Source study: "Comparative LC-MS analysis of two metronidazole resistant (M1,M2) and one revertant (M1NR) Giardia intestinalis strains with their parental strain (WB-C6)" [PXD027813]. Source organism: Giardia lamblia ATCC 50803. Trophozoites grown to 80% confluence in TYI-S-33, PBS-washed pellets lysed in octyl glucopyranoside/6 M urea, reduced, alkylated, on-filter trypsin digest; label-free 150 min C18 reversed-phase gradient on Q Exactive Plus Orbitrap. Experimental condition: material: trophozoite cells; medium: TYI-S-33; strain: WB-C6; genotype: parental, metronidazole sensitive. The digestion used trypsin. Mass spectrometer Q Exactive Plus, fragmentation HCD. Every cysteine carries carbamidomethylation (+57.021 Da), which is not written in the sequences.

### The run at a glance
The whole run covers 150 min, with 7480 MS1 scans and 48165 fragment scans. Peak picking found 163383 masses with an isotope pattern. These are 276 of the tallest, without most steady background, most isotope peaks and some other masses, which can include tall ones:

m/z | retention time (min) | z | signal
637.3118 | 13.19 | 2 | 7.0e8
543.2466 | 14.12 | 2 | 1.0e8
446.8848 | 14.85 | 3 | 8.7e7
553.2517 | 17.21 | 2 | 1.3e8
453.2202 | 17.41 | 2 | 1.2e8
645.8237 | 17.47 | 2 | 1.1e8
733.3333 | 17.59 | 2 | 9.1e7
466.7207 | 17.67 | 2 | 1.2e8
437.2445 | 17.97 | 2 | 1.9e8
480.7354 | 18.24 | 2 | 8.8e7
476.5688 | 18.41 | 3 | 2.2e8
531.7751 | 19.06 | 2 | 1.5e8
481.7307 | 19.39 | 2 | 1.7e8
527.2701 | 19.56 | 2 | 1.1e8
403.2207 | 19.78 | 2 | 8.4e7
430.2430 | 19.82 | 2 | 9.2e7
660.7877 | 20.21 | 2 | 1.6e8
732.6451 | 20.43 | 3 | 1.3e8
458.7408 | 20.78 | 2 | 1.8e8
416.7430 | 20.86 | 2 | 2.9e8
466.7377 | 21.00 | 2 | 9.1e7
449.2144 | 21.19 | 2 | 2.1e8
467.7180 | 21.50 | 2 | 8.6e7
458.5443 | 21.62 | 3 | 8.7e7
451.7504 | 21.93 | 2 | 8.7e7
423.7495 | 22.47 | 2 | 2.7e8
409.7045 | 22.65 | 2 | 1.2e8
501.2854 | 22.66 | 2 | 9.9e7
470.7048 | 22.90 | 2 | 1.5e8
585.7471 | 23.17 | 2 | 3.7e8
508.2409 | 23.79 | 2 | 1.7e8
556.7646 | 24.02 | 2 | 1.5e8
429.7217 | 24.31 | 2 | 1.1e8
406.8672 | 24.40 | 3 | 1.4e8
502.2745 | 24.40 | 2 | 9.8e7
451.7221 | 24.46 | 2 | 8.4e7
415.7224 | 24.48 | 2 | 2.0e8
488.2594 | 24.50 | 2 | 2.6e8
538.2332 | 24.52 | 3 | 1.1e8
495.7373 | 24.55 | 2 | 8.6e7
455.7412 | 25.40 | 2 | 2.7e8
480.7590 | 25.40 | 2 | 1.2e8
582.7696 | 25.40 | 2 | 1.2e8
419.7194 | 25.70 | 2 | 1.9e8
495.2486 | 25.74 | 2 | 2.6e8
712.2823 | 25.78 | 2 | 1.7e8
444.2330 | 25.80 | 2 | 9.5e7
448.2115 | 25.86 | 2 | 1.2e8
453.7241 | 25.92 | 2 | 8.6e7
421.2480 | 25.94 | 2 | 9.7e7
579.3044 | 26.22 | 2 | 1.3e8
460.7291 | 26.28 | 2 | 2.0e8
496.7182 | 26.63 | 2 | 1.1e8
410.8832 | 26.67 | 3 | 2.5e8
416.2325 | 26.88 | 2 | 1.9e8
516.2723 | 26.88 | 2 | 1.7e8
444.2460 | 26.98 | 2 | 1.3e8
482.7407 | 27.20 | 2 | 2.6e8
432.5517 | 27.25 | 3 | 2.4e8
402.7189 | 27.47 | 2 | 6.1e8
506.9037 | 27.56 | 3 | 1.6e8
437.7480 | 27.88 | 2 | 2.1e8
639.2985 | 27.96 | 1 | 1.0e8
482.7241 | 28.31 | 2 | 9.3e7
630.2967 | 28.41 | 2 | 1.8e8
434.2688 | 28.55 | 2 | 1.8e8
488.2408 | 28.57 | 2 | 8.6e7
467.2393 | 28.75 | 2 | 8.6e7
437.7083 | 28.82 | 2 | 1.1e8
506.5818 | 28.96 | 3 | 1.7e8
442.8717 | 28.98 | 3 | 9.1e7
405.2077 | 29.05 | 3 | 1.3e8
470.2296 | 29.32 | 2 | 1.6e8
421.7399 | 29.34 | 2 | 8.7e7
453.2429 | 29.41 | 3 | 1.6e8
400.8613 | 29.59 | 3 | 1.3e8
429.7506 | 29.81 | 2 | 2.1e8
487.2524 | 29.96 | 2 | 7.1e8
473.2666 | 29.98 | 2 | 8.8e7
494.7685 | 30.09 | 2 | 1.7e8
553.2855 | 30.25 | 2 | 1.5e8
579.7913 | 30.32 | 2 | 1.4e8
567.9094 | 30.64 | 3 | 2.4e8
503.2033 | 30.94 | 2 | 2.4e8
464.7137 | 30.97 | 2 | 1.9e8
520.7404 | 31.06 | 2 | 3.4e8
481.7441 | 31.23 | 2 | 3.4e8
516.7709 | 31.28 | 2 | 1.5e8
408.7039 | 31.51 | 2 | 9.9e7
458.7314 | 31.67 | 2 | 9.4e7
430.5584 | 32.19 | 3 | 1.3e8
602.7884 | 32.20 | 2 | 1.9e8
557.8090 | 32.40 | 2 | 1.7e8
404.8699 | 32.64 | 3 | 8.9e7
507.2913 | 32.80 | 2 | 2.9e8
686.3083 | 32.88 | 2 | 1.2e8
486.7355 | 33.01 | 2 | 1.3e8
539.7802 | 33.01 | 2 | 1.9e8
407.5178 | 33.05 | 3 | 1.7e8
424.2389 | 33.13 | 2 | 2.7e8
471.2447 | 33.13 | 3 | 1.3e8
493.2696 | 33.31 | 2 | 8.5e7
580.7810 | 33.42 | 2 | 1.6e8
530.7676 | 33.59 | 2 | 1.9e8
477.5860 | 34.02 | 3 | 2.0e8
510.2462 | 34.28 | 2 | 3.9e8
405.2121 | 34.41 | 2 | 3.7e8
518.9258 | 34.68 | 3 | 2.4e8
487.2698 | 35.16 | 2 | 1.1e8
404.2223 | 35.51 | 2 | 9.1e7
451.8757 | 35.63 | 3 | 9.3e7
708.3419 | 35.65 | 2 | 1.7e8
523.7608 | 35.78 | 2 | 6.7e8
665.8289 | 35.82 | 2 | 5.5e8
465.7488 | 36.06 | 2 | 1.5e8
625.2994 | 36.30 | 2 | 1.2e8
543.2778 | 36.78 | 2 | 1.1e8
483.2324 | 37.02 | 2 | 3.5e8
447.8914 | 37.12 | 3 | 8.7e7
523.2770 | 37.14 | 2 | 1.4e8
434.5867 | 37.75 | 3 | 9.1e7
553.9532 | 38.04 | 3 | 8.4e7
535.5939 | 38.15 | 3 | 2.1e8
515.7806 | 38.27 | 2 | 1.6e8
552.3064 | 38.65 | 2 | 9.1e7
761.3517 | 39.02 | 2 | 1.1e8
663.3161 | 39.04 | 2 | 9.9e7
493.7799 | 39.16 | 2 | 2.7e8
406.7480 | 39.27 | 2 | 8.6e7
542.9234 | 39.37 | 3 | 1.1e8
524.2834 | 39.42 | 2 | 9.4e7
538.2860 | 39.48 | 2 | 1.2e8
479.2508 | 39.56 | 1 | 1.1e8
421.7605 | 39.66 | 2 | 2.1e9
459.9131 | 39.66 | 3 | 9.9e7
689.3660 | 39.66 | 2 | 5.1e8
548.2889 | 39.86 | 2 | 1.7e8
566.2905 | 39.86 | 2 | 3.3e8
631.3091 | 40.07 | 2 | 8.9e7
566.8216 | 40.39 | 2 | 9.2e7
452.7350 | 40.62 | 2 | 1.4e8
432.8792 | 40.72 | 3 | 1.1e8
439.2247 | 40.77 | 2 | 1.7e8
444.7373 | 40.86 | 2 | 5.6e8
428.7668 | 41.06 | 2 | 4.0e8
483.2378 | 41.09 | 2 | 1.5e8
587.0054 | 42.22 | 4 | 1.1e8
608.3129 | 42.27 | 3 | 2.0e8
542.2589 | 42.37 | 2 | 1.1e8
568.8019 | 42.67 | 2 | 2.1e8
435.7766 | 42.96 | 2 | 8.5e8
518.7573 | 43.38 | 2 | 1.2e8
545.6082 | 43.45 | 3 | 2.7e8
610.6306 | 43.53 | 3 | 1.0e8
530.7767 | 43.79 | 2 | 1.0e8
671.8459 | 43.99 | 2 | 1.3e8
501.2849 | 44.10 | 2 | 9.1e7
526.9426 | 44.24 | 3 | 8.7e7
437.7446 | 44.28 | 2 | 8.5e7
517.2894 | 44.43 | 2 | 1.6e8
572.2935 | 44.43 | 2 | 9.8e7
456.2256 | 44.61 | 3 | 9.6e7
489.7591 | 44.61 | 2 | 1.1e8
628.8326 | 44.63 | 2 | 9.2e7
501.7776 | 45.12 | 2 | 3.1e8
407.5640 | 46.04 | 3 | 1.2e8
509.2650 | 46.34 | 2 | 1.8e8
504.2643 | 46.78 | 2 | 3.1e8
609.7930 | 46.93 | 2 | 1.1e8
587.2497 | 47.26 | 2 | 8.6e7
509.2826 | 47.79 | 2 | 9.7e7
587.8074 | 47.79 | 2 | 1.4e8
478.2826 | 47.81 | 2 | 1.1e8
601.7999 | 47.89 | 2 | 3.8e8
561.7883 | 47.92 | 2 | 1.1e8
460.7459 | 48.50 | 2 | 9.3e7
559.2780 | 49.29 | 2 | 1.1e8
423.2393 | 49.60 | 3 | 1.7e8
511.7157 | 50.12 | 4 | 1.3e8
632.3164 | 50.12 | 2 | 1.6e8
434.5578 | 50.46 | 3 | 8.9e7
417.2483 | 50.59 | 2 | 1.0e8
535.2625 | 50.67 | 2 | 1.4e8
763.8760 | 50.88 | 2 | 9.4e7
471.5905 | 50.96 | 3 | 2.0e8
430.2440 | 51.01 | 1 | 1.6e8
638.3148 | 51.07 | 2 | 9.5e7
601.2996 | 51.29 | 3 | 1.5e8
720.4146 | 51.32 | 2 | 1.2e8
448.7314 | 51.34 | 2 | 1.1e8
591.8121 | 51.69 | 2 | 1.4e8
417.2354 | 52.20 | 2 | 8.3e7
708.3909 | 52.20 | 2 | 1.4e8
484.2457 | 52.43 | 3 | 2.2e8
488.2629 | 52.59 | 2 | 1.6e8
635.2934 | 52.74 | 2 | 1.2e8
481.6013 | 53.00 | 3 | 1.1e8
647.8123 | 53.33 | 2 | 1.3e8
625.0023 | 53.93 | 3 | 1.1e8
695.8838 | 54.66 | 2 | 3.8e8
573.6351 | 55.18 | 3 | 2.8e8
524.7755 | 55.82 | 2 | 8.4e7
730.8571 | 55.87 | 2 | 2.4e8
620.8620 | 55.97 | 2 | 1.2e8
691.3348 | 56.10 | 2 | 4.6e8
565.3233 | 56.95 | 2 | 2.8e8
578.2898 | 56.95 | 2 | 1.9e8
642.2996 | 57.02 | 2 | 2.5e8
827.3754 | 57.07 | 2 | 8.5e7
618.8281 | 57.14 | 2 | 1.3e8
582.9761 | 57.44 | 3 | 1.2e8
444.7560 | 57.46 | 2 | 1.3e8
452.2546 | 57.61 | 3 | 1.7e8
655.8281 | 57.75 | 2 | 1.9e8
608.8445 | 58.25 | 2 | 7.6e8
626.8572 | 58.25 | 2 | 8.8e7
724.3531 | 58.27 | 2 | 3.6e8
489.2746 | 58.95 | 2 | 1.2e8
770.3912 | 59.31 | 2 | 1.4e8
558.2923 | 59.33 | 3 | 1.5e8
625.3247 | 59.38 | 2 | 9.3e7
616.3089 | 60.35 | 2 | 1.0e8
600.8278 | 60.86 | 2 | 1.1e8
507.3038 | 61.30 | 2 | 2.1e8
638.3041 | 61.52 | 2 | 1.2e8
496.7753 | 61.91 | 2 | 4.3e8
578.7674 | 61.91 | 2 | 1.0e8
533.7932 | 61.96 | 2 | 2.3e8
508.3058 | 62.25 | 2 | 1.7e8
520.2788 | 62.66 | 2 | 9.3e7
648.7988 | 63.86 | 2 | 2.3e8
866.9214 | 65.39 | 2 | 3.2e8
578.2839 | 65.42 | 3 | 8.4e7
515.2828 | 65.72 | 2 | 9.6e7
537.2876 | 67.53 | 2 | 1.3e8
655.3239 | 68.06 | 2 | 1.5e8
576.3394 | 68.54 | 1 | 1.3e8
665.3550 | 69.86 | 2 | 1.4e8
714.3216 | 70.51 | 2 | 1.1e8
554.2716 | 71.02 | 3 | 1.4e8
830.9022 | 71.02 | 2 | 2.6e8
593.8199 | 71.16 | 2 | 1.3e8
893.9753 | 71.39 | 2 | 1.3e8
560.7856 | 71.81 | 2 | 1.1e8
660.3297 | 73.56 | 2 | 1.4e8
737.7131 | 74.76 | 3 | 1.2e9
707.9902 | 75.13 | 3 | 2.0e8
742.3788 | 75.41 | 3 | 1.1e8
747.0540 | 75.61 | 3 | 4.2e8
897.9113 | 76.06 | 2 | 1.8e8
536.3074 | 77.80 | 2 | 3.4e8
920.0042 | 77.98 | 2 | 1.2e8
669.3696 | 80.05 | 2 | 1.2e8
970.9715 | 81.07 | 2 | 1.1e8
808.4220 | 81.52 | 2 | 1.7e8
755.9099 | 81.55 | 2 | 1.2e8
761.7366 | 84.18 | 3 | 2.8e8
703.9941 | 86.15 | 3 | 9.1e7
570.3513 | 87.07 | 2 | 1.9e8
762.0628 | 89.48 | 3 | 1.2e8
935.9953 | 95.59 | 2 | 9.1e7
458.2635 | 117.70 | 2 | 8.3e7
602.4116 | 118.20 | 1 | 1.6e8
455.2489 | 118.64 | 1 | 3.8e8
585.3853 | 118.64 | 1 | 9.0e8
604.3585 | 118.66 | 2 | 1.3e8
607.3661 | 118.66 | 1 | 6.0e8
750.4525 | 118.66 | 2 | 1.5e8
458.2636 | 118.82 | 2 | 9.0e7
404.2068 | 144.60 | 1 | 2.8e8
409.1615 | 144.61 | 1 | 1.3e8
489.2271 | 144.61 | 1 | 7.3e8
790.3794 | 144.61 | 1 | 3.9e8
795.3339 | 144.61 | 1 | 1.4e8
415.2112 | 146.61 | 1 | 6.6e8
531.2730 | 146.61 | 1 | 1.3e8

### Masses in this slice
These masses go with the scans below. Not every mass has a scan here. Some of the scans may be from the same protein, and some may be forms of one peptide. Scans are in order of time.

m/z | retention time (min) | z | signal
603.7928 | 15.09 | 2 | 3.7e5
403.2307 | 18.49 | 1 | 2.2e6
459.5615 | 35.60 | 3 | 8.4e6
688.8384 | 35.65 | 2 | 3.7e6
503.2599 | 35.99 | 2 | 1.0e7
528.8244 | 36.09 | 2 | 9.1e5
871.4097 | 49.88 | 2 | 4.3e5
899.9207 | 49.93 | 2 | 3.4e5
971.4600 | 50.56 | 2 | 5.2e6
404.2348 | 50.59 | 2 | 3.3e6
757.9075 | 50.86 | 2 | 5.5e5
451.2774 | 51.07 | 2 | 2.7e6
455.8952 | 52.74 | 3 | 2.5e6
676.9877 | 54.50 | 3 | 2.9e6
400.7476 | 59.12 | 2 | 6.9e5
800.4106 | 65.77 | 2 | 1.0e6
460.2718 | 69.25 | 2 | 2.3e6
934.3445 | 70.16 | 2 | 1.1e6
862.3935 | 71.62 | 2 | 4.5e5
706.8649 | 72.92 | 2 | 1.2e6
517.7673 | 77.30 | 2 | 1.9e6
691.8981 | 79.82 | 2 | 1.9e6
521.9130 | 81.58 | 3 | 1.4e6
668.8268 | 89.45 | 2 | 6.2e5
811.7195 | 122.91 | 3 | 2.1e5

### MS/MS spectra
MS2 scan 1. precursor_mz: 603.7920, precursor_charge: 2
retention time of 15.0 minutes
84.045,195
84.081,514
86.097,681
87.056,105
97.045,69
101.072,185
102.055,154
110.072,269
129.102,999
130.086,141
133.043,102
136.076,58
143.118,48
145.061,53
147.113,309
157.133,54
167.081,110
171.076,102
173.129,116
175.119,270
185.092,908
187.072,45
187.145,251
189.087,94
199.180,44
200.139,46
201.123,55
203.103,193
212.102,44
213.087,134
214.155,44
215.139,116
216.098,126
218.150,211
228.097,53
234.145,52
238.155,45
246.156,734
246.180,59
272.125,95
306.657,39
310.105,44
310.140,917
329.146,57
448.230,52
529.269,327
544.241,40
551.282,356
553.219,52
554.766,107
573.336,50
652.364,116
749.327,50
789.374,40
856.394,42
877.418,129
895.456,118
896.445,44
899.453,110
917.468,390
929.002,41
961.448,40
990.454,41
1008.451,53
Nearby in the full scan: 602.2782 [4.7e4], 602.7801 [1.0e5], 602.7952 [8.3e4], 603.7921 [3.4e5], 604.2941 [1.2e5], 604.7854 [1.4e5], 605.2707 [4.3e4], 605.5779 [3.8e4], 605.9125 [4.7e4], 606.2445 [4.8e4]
Proposed sequence: no peptide assigned

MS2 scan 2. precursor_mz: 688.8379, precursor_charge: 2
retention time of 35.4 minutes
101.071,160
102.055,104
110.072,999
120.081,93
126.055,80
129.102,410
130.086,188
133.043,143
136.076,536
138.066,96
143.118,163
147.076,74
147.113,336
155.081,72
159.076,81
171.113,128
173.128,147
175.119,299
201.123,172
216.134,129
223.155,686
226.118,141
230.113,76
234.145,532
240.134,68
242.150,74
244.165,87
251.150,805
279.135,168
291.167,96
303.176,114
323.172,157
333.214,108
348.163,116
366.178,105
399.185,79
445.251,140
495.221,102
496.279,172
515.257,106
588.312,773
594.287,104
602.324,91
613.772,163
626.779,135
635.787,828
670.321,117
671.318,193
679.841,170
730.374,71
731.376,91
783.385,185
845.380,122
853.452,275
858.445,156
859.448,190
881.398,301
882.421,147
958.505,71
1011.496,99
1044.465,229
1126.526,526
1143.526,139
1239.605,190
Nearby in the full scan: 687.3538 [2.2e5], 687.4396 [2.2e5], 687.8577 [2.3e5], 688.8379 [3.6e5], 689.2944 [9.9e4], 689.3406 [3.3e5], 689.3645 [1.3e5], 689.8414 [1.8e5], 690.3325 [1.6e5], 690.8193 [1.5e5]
Proposed sequence: HLDEVTGEYVSK (99%)
From: Lysine--tRNA ligase (GL50803_0016766, A8BEL5)
Annotated peaks: 147.11: y1+, 234.15: y2+, 333.21: y3+, 496.28: y4+, 783.39: y7+, 1011.50: y9+, 1126.53: y10+, 1239.61: y11+, 251.15: b2+, 366.18: b3+, 495.22: b4+, 594.29: b5+, 881.40: b8+, 1044.47: b9+, 1143.53: b10+, 129.10: y1-H2O+, 130.09: y1-NH3+, 216.13: y2-H2O+, 348.16: b3-H2O+, 223.16: a2+, 679.84: p-H2O++, 159.08: int TG, 173.13: int VT-CO, 201.12: int VT, 102.06: E immonium, 110.07: H immonium, 136.08: Y immonium

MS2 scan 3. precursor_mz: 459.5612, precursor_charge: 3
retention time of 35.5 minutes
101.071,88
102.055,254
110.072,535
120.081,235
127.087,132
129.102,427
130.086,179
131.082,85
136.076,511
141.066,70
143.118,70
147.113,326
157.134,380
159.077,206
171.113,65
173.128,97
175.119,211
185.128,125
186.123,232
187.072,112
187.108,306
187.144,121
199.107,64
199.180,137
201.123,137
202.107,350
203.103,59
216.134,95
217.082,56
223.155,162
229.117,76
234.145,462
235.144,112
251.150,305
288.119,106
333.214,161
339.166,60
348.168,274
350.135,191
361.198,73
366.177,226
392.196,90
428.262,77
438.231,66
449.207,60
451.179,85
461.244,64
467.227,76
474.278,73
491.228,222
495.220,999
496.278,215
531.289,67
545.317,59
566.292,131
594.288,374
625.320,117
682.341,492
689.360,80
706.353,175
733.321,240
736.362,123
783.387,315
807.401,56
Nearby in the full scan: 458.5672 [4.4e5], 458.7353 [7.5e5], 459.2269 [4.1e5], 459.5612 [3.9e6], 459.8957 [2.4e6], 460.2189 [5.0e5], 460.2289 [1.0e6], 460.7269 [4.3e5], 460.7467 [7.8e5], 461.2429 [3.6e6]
The same neutral mass as scan 2, in a different charge state and at about the same time. Shared peaks include scan 2's b3+, b4+, b5+, y1+, y2+, y3+, y4+ and y7+.
Proposed sequence: HLDEVTGEYVSK (99%)
From: Lysine--tRNA ligase (GL50803_0016766, A8BEL5)
Annotated peaks: 147.11: y1+, 234.15: y2+, 333.21: y3+, 496.28: y4+, 625.32: y5+, 682.34: y6+, 783.39: y7+, 392.20: y7++, 251.15: b2+, 366.18: b3+, 495.22: b4+, 594.29: b5+, 348.17: b6++, 129.10: y1-H2O+, 130.09: y1-NH3+, 216.13: y2-H2O+, 339.17: b6-H2O++, 223.16: a2+, 467.23: a4+, 566.29: a5+, 131.08: int TG-CO, 141.07: int TG-H2O, 159.08: int TG, 173.13: int VT-CO, 187.07: int GE, 187.11: int VS, 201.12: int VT, 229.12: int LD, 288.12: int TGE, 350.14: int GEY, 451.18: int TGEY, 102.06: E immonium, 110.07: H immonium, 136.08: Y immonium

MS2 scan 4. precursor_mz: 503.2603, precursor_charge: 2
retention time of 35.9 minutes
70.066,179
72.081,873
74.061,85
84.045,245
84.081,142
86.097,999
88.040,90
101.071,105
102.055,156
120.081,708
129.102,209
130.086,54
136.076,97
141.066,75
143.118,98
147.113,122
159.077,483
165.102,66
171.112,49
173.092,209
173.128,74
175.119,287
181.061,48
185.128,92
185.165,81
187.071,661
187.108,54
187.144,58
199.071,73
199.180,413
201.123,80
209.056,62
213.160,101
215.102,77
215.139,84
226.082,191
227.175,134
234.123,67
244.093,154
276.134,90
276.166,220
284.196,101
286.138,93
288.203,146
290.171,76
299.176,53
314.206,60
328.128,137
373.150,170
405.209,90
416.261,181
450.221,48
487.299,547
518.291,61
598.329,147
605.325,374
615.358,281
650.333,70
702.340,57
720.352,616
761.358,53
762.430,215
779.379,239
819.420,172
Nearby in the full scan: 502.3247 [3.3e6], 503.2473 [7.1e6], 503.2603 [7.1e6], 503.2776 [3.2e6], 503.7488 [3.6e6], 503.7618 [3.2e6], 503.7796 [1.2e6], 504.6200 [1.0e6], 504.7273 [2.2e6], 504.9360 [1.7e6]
Proposed sequence: ENFQAQIR (99%)
From: Lysine--tRNA ligase (GL50803_0016766, A8BEL5)
Annotated peaks: 175.12: y1+, 288.20: y2+, 416.26: y3+, 487.30: y4+, 615.36: y5+, 762.43: y6+, 244.09: b2+, 598.33: y5-NH3+, 226.08: b2-H2O+, 373.15: b3-H2O+, 102.06: a1+, 84.05: E-H2O immonium, 86.10: L/I immonium, 101.07: Q immonium, 120.08: F immonium

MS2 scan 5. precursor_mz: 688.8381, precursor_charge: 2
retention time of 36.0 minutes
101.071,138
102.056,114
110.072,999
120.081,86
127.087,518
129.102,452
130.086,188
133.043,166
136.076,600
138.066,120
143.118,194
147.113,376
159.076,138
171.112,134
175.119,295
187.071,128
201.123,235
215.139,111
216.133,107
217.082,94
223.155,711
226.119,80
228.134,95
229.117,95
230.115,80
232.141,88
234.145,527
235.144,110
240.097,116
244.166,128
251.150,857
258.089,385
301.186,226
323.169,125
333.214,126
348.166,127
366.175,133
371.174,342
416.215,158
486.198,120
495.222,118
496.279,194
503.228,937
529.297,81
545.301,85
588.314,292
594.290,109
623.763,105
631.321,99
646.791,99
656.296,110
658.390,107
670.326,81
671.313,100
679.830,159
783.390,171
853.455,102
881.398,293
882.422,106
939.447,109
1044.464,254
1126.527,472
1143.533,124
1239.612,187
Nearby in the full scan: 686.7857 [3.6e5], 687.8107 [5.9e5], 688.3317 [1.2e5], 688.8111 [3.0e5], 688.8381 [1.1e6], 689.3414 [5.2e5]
The same neutral mass as scan 3, at another charge and at about the same time. The peaks in common include that scan's b3+, b4+, b5+, y1+, y2+, y3+, y4+ and y7+.
Proposed sequence: HLDEVTGEYVSK (99%)
From: Lysine--tRNA ligase (GL50803_0016766, A8BEL5)
Annotated peaks: 147.11: y1+, 234.15: y2+, 333.21: y3+, 496.28: y4+, 783.39: y7+, 1126.53: y10+, 1239.61: y11+, 251.15: b2+, 366.18: b3+, 495.22: b4+, 594.29: b5+, 881.40: b8+, 1044.46: b9+, 1143.53: b10+, 129.10: y1-H2O+, 130.09: y1-NH3+, 216.13: y2-H2O+, 223.16: a2+, 679.83: p-H2O++, 159.08: int TG, 187.07: int GE, 201.12: int VT, 229.12: int LD, 102.06: E immonium, 110.07: H immonium, 136.08: Y immonium

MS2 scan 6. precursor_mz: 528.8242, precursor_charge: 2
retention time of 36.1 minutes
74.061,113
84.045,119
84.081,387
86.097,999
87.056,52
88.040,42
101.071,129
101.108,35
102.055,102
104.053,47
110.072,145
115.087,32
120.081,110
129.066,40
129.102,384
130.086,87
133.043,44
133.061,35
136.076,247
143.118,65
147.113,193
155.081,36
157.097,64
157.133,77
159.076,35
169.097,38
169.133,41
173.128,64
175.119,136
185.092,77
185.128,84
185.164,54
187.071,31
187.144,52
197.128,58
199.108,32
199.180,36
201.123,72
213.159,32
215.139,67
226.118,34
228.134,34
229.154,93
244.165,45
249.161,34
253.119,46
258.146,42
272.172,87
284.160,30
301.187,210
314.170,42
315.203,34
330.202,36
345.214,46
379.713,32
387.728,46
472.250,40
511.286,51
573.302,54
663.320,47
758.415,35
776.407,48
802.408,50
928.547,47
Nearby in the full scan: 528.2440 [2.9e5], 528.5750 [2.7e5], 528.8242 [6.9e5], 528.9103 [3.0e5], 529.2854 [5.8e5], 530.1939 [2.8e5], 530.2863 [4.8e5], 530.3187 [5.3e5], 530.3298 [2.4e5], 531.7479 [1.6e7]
Proposed sequence: KNELLALQK (90%)
From: Lysine--tRNA ligase (GL50803_0016766, A8BEL5)
Annotated peaks: 147.11: y1+, 928.55: y8+, 129.10: y1-H2O+, 130.09: y1-NH3+, 258.15: y2-NH3+, 226.12: b2-NH3+, 101.11: a1+, 84.05: E-H2O immonium, 84.08: K-NH3 immonium, 86.10: L/I immonium, 87.06: N immonium, 101.07: Q immonium, 102.06: E immonium

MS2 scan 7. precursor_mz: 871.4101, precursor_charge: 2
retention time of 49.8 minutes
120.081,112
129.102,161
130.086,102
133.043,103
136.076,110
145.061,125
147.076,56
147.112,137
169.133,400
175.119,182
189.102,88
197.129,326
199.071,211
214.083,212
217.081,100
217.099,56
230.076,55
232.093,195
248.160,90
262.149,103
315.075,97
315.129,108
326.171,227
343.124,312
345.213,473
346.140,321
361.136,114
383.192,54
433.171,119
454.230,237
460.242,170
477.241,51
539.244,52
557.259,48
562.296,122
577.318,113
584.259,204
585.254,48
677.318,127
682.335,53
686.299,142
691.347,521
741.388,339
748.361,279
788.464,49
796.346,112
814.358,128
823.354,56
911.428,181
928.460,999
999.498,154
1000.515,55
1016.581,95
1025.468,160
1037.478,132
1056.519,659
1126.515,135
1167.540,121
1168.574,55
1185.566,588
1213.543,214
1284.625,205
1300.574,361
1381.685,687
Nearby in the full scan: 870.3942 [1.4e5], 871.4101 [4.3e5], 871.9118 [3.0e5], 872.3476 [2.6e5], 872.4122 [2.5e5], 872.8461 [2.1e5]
Proposed sequence: SGSEPVEGAPEEIDPTK (99%)
From: Lysine--tRNA ligase (GL50803_0016766, A8BEL5)
Annotated peaks: 147.11: y1+, 248.16: y2+, 345.21: y3+, 460.24: y4+, 928.46: y8+, 999.50: y9+, 1056.52: y10+, 1185.57: y11+, 1284.63: y12+, 1381.69: y13+, 691.35: y13++, 145.06: b2+, 232.09: b3+, 361.14: b4+, 557.26: b6+, 686.30: b7+, 814.36: b9+, 129.10: y1-H2O+, 130.09: y1-NH3+, 1167.54: y11-H2O+, 682.34: y13-H2O++, 214.08: b3-H2O+, 343.12: b4-H2O+, 539.24: b6-H2O+, 796.35: b9-H2O+, 169.13: int PV-CO, 197.13: int PV, 199.07: int SE-H2O, 217.08: int SE, 326.17: int EPV, 383.19: int PVEG, 454.23: int PVEGA, 584.26: int PEEID

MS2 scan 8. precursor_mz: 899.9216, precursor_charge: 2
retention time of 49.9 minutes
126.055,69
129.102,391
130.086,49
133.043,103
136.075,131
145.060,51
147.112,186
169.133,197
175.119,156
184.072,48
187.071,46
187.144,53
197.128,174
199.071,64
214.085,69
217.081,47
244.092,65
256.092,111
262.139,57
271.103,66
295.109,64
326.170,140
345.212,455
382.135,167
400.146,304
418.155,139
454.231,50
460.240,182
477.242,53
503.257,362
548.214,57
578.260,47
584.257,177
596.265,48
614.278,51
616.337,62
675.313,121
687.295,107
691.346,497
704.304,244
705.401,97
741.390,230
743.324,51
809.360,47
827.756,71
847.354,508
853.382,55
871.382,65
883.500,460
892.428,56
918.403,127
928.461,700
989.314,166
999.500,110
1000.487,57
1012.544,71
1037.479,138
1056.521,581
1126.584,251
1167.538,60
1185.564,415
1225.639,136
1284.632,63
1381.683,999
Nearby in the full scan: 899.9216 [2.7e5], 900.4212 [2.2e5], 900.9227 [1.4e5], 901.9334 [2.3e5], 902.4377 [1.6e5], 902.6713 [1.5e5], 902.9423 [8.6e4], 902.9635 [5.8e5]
Compared with scan 7, the neutral mass is about 57.02 Da heavier. Recurring here: scan 7's y4+, y8+, y9+, y10+, y11+, y12+, y13+ and y13++. Shifted by that mass: that scan's b4+ to 418.16 (b5+ here), b6+ to 614.28 (b7+ here), b7+ to 743.32 (b8+ here), b9+ to 871.38 (b10+ here).
Proposed sequence: GSGSEPVEGAPEEIDPTK (99%)
From: Lysine--tRNA ligase (GL50803_0016766, A8BEL5)
Annotated peaks: 147.11: y1+, 345.21: y3+, 460.24: y4+, 928.46: y8+, 999.50: y9+, 1056.52: y10+, 1185.56: y11+, 1284.63: y12+, 1381.68: y13+, 691.35: y13++, 145.06: b2+, 418.16: b5+, 614.28: b7+, 743.32: b8+, 871.38: b10+, 129.10: y1-H2O+, 130.09: y1-NH3+, 184.07: b3-H2O+, 271.10: b4-H2O+, 400.15: b5-H2O+, 596.27: b7-H2O+, 169.13: int PV-CO, 187.07: int EG, 197.13: int PV, 199.07: int SE-H2O, 217.08: int SE, 326.17: int EPV, 454.23: int PVEGA, 584.26: int PEEID

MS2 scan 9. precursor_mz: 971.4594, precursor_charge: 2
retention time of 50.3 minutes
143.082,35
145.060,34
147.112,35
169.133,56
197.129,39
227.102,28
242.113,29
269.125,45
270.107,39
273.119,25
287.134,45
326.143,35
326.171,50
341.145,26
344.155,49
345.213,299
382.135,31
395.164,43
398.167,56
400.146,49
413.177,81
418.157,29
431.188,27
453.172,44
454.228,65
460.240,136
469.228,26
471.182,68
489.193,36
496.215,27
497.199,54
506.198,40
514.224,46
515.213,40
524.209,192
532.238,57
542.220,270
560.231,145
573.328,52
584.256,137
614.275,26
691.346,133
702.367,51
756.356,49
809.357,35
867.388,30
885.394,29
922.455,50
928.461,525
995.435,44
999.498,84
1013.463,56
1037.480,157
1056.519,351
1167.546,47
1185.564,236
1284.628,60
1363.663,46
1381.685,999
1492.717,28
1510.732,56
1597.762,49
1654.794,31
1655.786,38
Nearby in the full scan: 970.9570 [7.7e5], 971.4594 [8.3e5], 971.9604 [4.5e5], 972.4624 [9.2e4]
Proposed sequence: AAGSGSEPVEGAPEEIDPTK as its M+1 isotope (99%)
From: Lysine--tRNA ligase (GL50803_0016766, A8BEL5)
Annotated peaks: 147.11: y1+, 345.21: y3+, 460.24: y4+, 573.33: y5+, 702.37: y6+, 928.46: y8+, 999.50: y9+, 1056.52: y10+, 1185.56: y11+, 1284.63: y12+, 1381.69: y13+, 691.35: y13++, 1510.73: y14+, 1597.76: y15+, 1654.79: y16+, 143.08: b2+, 287.13: b4+, 344.16: b5+, 431.19: b6+, 560.23: b7+, 756.36: b9+, 885.39: b10+, 1013.46: b12+, 1167.55: y11-H2O+, 1363.66: y13-H2O+, 1492.72: y14-H2O+, 269.13: b4-H2O+, 326.14: b5-H2O+, 413.18: b6-H2O+, 542.22: b7-H2O+, 867.39: b10-H2O+, 995.44: b12-H2O+, 532.24: a7+, 145.06: int GS, 169.13: int PV-CO, 197.13: int PV, 227.10: int EP, 273.12: int AGSG, 326.17: int EPV, 454.23: int PVEGA, 469.23: int PEEI, 584.26: int PEEID, 1655.79: y16+ 13C

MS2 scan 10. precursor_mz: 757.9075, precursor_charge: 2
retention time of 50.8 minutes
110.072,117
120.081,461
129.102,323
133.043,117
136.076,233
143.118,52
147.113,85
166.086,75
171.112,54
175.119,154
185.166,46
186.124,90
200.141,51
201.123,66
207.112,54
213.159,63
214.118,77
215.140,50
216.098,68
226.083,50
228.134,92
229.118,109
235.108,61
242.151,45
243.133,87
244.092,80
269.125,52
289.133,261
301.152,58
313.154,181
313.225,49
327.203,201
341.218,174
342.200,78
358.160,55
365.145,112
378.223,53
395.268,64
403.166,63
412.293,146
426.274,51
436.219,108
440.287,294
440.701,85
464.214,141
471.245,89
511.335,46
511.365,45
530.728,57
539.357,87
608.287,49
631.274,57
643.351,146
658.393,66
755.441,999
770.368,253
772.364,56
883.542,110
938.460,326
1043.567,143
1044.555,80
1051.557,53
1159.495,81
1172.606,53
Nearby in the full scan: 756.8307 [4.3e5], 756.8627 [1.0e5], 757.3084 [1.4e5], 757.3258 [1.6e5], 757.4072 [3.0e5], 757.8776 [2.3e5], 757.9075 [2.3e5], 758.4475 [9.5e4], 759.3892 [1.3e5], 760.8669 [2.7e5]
Proposed sequence: LDLECKPPLTTAR as its M+1 isotope (99%)
From: Lysine--tRNA ligase (GL50803_0016766, A8BEL5)
Annotated peaks: 175.12: y1+, 658.39: y6+, 755.44: y7+, 378.22: y7++, 883.54: y8+, 1043.57: y9+, 1172.61: y10+, 643.35: y11++, 229.12: b2+, 342.20: b3+, 471.25: b4+, 631.27: b5+, 201.12: a2+, 358.16: int DLE, 403.17: int LEC, 133.04: C(cam) immonium

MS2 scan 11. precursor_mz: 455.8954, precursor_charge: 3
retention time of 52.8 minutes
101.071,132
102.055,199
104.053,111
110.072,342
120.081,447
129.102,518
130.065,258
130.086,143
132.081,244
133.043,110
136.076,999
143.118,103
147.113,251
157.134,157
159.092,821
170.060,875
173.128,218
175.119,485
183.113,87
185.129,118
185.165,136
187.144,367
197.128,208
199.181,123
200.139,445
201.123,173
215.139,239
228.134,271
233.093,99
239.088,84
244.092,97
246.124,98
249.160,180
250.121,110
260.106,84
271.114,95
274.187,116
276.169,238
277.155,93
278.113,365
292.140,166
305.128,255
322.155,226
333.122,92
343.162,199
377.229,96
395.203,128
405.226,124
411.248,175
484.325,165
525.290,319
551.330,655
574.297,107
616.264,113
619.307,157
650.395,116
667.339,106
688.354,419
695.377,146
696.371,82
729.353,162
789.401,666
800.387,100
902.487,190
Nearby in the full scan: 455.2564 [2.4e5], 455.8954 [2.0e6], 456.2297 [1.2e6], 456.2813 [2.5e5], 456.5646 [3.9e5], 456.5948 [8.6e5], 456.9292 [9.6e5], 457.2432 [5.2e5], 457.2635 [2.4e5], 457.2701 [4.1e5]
Proposed sequence: WYNITYNHVR (99%)
From: Lysine--tRNA ligase (GL50803_0016766, A8BEL5)
Annotated peaks: 175.12: y1+, 274.19: y2+, 411.25: y3+, 525.29: y4+, 688.35: y5+, 789.40: y6+, 395.20: y6++, 902.49: y7+, 322.16: a2+, 110.07: H immonium, 136.08: Y immonium, 159.09: W immonium

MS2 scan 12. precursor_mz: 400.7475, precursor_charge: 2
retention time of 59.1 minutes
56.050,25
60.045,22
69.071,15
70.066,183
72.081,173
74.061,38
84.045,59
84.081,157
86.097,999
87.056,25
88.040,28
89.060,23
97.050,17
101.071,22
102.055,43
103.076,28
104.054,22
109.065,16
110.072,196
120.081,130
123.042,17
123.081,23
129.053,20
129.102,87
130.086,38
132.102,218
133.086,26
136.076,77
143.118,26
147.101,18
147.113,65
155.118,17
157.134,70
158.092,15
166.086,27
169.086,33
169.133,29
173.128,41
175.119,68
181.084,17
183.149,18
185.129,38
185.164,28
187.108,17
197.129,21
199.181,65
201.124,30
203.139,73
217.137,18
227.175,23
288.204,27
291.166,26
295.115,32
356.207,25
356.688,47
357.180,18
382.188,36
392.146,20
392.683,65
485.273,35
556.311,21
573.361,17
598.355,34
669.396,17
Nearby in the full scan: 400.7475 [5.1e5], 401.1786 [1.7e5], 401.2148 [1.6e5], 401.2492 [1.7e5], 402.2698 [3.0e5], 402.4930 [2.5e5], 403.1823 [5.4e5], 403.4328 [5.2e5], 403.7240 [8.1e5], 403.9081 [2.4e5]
Proposed sequence: no peptide assigned

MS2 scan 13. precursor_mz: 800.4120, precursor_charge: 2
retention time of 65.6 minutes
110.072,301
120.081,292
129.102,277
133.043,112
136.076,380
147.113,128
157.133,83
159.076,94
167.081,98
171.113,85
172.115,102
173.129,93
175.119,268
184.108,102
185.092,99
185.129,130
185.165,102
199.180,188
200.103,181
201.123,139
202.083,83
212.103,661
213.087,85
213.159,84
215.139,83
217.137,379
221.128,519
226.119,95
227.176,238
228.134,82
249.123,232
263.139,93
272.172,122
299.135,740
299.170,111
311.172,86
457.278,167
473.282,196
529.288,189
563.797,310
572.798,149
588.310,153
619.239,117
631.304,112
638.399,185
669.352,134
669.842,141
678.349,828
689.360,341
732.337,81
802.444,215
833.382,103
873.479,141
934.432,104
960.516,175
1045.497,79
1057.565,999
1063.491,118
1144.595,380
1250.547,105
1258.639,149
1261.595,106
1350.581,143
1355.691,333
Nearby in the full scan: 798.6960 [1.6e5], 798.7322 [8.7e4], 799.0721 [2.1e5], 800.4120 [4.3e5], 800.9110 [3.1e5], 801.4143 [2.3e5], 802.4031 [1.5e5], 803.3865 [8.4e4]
Proposed sequence: MIPNSPSALTDINAR (99%)
From: Lysine--tRNA ligase (GL50803_0016766, A8BEL5)
Annotated peaks: 175.12: y1+, 473.28: y4+, 588.31: y5+, 689.36: y6+, 802.44: y7+, 873.48: y8+, 960.52: y9+, 1057.57: y10+, 529.29: y10++, 1144.60: y11+, 572.80: y11++, 1258.64: y12+, 1355.69: y13+, 678.35: y13++, 563.80: y11-H2O++, 669.84: y13-NH3++, 217.14: a2+, 157.13: int AL-CO, 159.08: int SA, 167.08: int SP-H2O, 184.11: int PN-CO, 185.09: int SP, 185.13: int AL, 202.08: int NS, 212.10: int PN, 215.14: int LT, 228.13: int IN, 299.14: int PNS, 299.17: int INA

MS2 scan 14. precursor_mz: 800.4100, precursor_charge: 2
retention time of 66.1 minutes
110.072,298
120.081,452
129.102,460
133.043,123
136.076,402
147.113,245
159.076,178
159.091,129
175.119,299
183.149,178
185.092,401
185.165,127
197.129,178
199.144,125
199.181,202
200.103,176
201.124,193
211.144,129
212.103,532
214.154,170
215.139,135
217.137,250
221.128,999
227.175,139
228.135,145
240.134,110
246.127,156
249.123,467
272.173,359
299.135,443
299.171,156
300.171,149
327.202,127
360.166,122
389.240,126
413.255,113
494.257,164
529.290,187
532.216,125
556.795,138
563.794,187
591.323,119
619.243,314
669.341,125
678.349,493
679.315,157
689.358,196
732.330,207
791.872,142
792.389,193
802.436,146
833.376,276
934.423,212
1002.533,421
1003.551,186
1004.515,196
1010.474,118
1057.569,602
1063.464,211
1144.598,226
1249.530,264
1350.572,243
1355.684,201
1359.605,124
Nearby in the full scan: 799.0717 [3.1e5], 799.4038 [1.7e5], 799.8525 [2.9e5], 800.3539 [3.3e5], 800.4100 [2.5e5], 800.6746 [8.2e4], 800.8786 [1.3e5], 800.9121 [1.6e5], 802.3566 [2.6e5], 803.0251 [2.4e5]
The same precursor as scan 13. Recurring here: that scan's y1+, y6+, y7+, y10+, y10++, y11+, y13+ and y13++.
Proposed sequence: MIPNSPSALTDINAR (80%); alternatively anything else (20%)
From: Lysine--tRNA ligase (GL50803_0016766, A8BEL5), if the peptide is right
Annotated peaks: 175.12: y1+, 689.36: y6+, 802.44: y7+, 1057.57: y10+, 529.29: y10++, 1144.60: y11+, 1355.68: y13+, 678.35: y13++, 563.79: y11-H2O++, 669.34: y13-H2O++, 217.14: a2+

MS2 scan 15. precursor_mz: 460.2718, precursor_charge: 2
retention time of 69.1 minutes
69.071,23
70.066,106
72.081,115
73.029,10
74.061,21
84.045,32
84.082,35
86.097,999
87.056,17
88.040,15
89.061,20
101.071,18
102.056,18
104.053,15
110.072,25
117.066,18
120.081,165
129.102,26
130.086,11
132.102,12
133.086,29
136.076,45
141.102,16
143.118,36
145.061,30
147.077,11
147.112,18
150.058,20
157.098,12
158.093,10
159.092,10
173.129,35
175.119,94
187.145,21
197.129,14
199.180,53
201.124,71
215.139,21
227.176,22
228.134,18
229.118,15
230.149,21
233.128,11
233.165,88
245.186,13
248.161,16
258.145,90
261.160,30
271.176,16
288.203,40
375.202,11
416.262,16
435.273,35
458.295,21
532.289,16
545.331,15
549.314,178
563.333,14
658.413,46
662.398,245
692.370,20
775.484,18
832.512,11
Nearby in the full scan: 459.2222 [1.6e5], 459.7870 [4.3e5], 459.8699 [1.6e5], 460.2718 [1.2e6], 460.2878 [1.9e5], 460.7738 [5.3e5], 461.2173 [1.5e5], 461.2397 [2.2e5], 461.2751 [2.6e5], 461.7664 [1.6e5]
Proposed sequence: SGIINFIR (99%)
From: Lysine--tRNA ligase (GL50803_0016766, A8BEL5)
Annotated peaks: 175.12: y1+, 288.20: y2+, 435.27: y3+, 549.31: y4+, 662.40: y5+, 775.48: y6+, 832.51: y7+, 145.06: b2+, 258.15: b3+, 158.09: y1-NH3+, 271.18: y2-NH3+, 532.29: y4-NH3+, 117.07: a2+, 230.15: a3+, 199.18: int II-CO, 227.18: int II, 228.13: int IN, 233.17: int FI-CO, 261.16: int FI, 375.20: int INF, 86.10: L/I immonium, 87.06: N immonium, 120.08: F immonium

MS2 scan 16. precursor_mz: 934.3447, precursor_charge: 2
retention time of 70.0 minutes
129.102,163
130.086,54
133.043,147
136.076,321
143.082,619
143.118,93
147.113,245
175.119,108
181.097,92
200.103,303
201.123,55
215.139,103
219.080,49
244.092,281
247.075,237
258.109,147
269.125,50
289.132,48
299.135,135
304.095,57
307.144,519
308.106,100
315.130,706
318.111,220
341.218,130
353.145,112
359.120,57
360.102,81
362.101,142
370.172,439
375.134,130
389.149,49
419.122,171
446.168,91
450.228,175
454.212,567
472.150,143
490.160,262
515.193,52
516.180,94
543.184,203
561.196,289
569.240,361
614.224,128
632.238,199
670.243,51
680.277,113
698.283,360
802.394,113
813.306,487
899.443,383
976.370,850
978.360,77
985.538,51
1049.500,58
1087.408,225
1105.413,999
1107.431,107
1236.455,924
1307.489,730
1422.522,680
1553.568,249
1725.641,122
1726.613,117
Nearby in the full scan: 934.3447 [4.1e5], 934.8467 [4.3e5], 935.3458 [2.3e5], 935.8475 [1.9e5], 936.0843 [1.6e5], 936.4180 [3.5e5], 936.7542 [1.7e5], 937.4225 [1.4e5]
Proposed sequence: AAGDMDAMEYDEDFCK (99%)
From: Lysine--tRNA ligase (GL50803_0016766, A8BEL5)
Annotated peaks: 147.11: y1+, 307.14: y2+, 454.21: y3+, 569.24: y4+, 698.28: y5+, 813.31: y6+, 976.37: y7+, 1105.41: y8+, 1236.46: y9+, 1307.49: y10+, 1422.52: y11+, 1553.57: y12+, 143.08: b2+, 200.10: b3+, 315.13: b4+, 446.17: b5+, 561.20: b6+, 632.24: b7+, 129.10: y1-H2O+, 130.09: y1-NH3+, 289.13: y2-H2O+, 680.28: y5-H2O+, 1087.41: y8-H2O+, 543.18: b6-H2O+, 614.22: b7-H2O+, 219.08: int DM-CO, 244.09: int AGD, 247.08: int DM, 304.10: int GDM, 308.11: int FC, 318.11: int MDA, 360.10: int DED, 362.10: int DMD, 375.13: int AGDM, 419.12: int GDMD, 133.04: C(cam) immonium, 136.08: Y immonium

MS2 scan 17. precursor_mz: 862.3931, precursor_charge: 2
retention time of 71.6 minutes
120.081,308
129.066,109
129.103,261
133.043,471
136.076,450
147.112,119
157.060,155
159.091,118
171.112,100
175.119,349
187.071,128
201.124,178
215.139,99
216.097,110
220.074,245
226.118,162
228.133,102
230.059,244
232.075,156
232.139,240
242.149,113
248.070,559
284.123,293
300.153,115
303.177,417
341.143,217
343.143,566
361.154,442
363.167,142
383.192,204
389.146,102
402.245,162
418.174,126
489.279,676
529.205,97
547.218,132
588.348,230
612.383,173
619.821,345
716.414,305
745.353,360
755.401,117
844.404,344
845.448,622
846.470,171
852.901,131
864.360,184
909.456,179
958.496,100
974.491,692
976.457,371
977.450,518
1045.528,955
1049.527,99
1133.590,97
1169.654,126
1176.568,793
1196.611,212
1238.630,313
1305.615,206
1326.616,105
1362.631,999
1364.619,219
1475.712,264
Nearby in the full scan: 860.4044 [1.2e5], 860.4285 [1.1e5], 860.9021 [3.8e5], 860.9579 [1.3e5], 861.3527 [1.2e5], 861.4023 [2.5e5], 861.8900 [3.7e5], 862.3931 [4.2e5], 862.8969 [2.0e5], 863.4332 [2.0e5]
Proposed sequence: CSLGEMAEEQVSVAGR as its M+1 isotope (99%)
From: Lysine--tRNA ligase (GL50803_0016766, A8BEL5)
Annotated peaks: 175.12: y1+, 232.14: y2+, 303.18: y3+, 402.25: y4+, 489.28: y5+, 588.35: y6+, 845.45: y8+, 974.49: y9+, 1045.53: y10+, 1176.57: y11+, 1305.62: y12+, 1362.63: y13+, 1475.71: y14+, 248.07: b2+, 361.15: b3+, 418.17: b4+, 547.22: b5+, 230.06: b2-H2O+, 343.14: b3-H2O+, 529.21: b5-H2O+, 133.04: a1+, 220.07: a2+, 129.07: int AG, 171.11: int LG, 187.07: int GE, 201.12: int SL, 228.13: int QV, 300.15: int LGE, 389.15: int GEMA

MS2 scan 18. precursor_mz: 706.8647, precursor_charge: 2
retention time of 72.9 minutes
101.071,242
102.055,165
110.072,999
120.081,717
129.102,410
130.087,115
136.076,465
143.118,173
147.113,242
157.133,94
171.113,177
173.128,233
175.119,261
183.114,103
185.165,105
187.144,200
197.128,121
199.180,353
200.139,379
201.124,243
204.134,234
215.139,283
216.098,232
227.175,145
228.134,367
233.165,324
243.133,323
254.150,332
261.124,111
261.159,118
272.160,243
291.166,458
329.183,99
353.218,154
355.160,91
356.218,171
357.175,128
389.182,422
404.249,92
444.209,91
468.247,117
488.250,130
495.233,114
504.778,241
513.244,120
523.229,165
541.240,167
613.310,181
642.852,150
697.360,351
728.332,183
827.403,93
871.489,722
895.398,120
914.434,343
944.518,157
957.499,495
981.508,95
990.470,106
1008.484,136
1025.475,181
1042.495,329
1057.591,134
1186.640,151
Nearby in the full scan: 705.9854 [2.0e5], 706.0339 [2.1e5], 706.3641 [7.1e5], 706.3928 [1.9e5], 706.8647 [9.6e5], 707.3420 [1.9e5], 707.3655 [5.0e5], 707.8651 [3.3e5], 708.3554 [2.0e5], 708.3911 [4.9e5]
Proposed sequence: GLTVQSVDYFGAR (99%)
From: ADP-sugar diphosphatase (GL50803_004204, A8BZ21)
Annotated peaks: 175.12: y1+, 613.31: y5+, 728.33: y6+, 827.40: y7+, 914.43: y8+, 1042.50: y9+, 171.11: b2+, 272.16: b3+, 1025.48: y9-NH3+, 513.24: y9-NH3++, 254.15: b3-H2O+, 353.22: b4-H2O+, 143.12: a2+, 329.18: int TVQ, 101.07: Q immonium, 120.08: F immonium, 136.08: Y immonium

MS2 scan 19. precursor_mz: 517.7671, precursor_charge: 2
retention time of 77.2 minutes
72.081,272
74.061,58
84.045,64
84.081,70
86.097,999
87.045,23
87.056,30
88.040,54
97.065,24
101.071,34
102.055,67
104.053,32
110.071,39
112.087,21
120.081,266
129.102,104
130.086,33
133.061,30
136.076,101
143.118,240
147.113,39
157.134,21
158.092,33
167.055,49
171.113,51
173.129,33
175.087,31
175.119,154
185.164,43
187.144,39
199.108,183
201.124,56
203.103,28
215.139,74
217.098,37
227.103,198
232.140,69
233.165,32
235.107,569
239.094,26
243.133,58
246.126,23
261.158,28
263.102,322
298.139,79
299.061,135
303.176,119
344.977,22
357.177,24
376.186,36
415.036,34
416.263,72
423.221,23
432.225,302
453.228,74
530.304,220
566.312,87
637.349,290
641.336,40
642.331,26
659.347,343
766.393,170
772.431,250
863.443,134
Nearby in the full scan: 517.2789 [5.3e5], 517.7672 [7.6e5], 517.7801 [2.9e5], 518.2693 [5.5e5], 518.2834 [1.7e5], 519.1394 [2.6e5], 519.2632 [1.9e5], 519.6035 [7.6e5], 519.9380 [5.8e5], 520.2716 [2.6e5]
Proposed sequence: DFLENLAGR (99%)
From: ADP-sugar diphosphatase (GL50803_004204, A8BZ21)
Annotated peaks: 175.12: y1+, 232.14: y2+, 303.18: y3+, 416.26: y4+, 530.30: y5+, 659.35: y6+, 772.43: y7+, 263.10: b2+, 376.19: b3+, 158.09: y1-NH3+, 641.34: y6-H2O+, 88.04: a1+, 235.11: a2+, 215.14: int LE-CO, 233.17: int FL-CO, 243.13: int LE, 261.16: int FL, 357.18: int LEN, 84.05: E-H2O immonium, 86.10: L/I immonium, 87.06: N immonium, 102.06: E immonium, 112.09: R-NH3 immonium, 120.08: F immonium

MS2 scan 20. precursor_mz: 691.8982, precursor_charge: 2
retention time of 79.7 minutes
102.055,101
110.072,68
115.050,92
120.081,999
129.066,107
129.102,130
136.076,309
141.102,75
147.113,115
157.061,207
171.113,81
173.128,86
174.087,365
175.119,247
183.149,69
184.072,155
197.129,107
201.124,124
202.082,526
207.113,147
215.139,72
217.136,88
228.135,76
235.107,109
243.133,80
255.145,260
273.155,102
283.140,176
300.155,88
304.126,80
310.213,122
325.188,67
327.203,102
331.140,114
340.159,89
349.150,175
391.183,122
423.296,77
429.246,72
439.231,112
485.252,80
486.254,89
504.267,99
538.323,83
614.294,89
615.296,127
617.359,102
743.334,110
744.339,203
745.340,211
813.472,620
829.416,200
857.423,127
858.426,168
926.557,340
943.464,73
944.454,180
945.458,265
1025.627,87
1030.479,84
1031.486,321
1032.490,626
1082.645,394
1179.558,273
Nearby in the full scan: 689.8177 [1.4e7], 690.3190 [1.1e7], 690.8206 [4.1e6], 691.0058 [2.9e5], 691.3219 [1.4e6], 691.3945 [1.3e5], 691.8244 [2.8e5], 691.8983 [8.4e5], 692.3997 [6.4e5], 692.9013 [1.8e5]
Proposed sequence: GGSVGVLPVLIDEK (50%); alternatively GGSVGVLPVLLDEK (50%)
The sequence fits with Ile and with Leu.
From: ADP-sugar diphosphatase (GL50803_004204, A8BZ21)
Annotated peaks (first sequence): 147.11: y1+, 391.18: y3+, 504.27: y4+, 813.47: y7+, 926.56: y8+, 1025.63: y9+, 1082.65: y10+, 115.05: b2+, 202.08: b3+, 129.10: y1-H2O+, 486.25: y4-H2O+, 184.07: b3-H2O+, 283.14: b4-H2O+, 340.16: b5-H2O+, 439.23: b6-H2O+, 174.09: a3+, 310.21: int VLP, 423.30: int LPVL, 538.32: int PVLID, 102.06: E immonium

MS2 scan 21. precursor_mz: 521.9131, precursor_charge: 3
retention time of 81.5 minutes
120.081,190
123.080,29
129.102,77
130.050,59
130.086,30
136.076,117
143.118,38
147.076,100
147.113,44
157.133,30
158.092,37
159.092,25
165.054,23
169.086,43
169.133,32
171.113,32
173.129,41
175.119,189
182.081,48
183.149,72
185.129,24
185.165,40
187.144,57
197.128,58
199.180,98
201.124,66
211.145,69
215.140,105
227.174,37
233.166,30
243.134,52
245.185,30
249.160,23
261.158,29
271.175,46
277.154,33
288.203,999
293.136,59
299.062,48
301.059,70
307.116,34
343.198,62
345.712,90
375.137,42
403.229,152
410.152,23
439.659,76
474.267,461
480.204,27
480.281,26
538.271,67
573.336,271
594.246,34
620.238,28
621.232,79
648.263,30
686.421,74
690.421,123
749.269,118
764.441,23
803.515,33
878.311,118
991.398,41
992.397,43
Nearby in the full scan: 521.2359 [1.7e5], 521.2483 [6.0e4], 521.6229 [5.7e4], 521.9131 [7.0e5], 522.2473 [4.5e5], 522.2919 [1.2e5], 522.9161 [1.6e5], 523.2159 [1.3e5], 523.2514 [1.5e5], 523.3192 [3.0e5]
Proposed sequence: not identified

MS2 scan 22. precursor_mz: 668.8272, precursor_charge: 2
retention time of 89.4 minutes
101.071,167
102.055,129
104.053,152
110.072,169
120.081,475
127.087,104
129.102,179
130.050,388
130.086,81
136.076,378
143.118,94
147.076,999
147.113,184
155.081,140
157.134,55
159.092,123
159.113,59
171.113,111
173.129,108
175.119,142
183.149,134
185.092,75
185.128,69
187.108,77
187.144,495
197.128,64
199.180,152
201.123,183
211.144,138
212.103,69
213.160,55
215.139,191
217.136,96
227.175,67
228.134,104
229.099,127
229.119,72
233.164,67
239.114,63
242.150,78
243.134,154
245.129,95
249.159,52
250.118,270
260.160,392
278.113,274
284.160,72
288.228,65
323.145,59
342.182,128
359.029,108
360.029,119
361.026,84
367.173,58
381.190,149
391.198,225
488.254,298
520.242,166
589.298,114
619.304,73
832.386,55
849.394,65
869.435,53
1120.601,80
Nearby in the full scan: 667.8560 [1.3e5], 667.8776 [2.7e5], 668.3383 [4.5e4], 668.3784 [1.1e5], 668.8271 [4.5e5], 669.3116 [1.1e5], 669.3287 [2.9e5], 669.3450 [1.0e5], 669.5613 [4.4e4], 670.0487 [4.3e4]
Proposed sequence: NYLEVETPMLQ (99%)
From: Lysine--tRNA ligase (GL50803_0016766, A8BEL5)
Annotated peaks: 147.08: y1+, 260.16: y2+, 488.25: y4+, 589.30: y5+, 278.11: b2+, 391.20: b3+, 520.24: b4+, 619.30: b5+, 849.39: b7+, 130.05: y1-NH3+, 242.15: y2-H2O+, 243.13: y2-NH3+, 832.39: b7-NH3+, 250.12: a2+, 201.12: int EV-CO, 217.14: int ML-CO, 229.10: int PM, 229.12: int EV, 245.13: int ML, 342.18: int PML, 101.07: Q immonium, 102.06: E immonium, 104.05: M immonium, 136.08: Y immonium

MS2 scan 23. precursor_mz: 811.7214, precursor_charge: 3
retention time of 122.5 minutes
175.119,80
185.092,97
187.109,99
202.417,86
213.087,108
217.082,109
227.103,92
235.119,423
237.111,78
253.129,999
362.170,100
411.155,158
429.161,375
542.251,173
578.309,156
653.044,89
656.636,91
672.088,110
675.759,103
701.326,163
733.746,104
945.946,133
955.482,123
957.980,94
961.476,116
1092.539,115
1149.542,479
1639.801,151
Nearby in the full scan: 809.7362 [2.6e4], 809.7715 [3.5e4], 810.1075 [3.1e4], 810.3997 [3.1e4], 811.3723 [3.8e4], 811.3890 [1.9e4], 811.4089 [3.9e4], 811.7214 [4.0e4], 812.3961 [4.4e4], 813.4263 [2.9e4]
Proposed sequence: not identified

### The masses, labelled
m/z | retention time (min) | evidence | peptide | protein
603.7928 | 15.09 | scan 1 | unknown | -
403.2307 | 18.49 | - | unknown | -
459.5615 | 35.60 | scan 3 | HLDEVTGEYVSK | Lysine--tRNA ligase (A8BEL5)
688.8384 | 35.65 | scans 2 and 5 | HLDEVTGEYVSK | Lysine--tRNA ligase (A8BEL5)
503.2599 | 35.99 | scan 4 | ENFQAQIR | Lysine--tRNA ligase (A8BEL5)
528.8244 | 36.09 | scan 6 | KNELLALQK | Lysine--tRNA ligase (A8BEL5)
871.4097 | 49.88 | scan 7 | SGSEPVEGAPEEIDPTK | Lysine--tRNA ligase (A8BEL5)
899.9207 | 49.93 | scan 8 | GSGSEPVEGAPEEIDPTK | Lysine--tRNA ligase (A8BEL5)
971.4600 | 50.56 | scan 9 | AAGSGSEPVEGAPEEIDPTK as its M+1 isotope | Lysine--tRNA ligase (A8BEL5)
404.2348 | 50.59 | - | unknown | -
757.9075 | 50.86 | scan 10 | LDLECKPPLTTAR as its M+1 isotope | Lysine--tRNA ligase (A8BEL5)
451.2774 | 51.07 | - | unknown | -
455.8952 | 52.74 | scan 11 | WYNITYNHVR | Lysine--tRNA ligase (A8BEL5)
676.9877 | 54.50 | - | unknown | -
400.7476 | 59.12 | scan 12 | unknown | -
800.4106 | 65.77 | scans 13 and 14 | MIPNSPSALTDINAR | Lysine--tRNA ligase (A8BEL5)
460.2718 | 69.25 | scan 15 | SGIINFIR | Lysine--tRNA ligase (A8BEL5)
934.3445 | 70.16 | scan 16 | AAGDMDAMEYDEDFCK | Lysine--tRNA ligase (A8BEL5)
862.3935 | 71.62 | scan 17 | CSLGEMAEEQVSVAGR as its M+1 isotope | Lysine--tRNA ligase (A8BEL5)
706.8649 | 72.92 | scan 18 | GLTVQSVDYFGAR | ADP-sugar diphosphatase (A8BZ21)
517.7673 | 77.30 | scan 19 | DFLENLAGR | ADP-sugar diphosphatase (A8BZ21)
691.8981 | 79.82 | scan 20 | GGSVGVLPVLIDEK (I or L uncertain) | ADP-sugar diphosphatase (A8BZ21)
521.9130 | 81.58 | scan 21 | unknown | -
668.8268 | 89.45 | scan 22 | NYLEVETPMLQ | Lysine--tRNA ligase (A8BEL5)
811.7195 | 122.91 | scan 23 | unknown | -

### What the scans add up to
- Scans 2, 3, 4, 5, 6, 7, 8, 9, 10, 11, 13, 15, 16, 17 and 22: 13 peptides of Lysine--tRNA ligase (GL50803_0016766, A8BEL5). These scans cover residues 7-18, 41-60, 66-74, 102-117, 202-216, 237-244, 252-262, 354-363, 428-440, 508-515 and 518-533 of its 576 residues. Scan 14 may belong here too.
- Scans 18, 19 and 20: 3 peptides of ADP-sugar diphosphatase (GL50803_004204, A8BZ21). These scans cover residues 51-63, 90-103 and 188-196 of its 247 residues.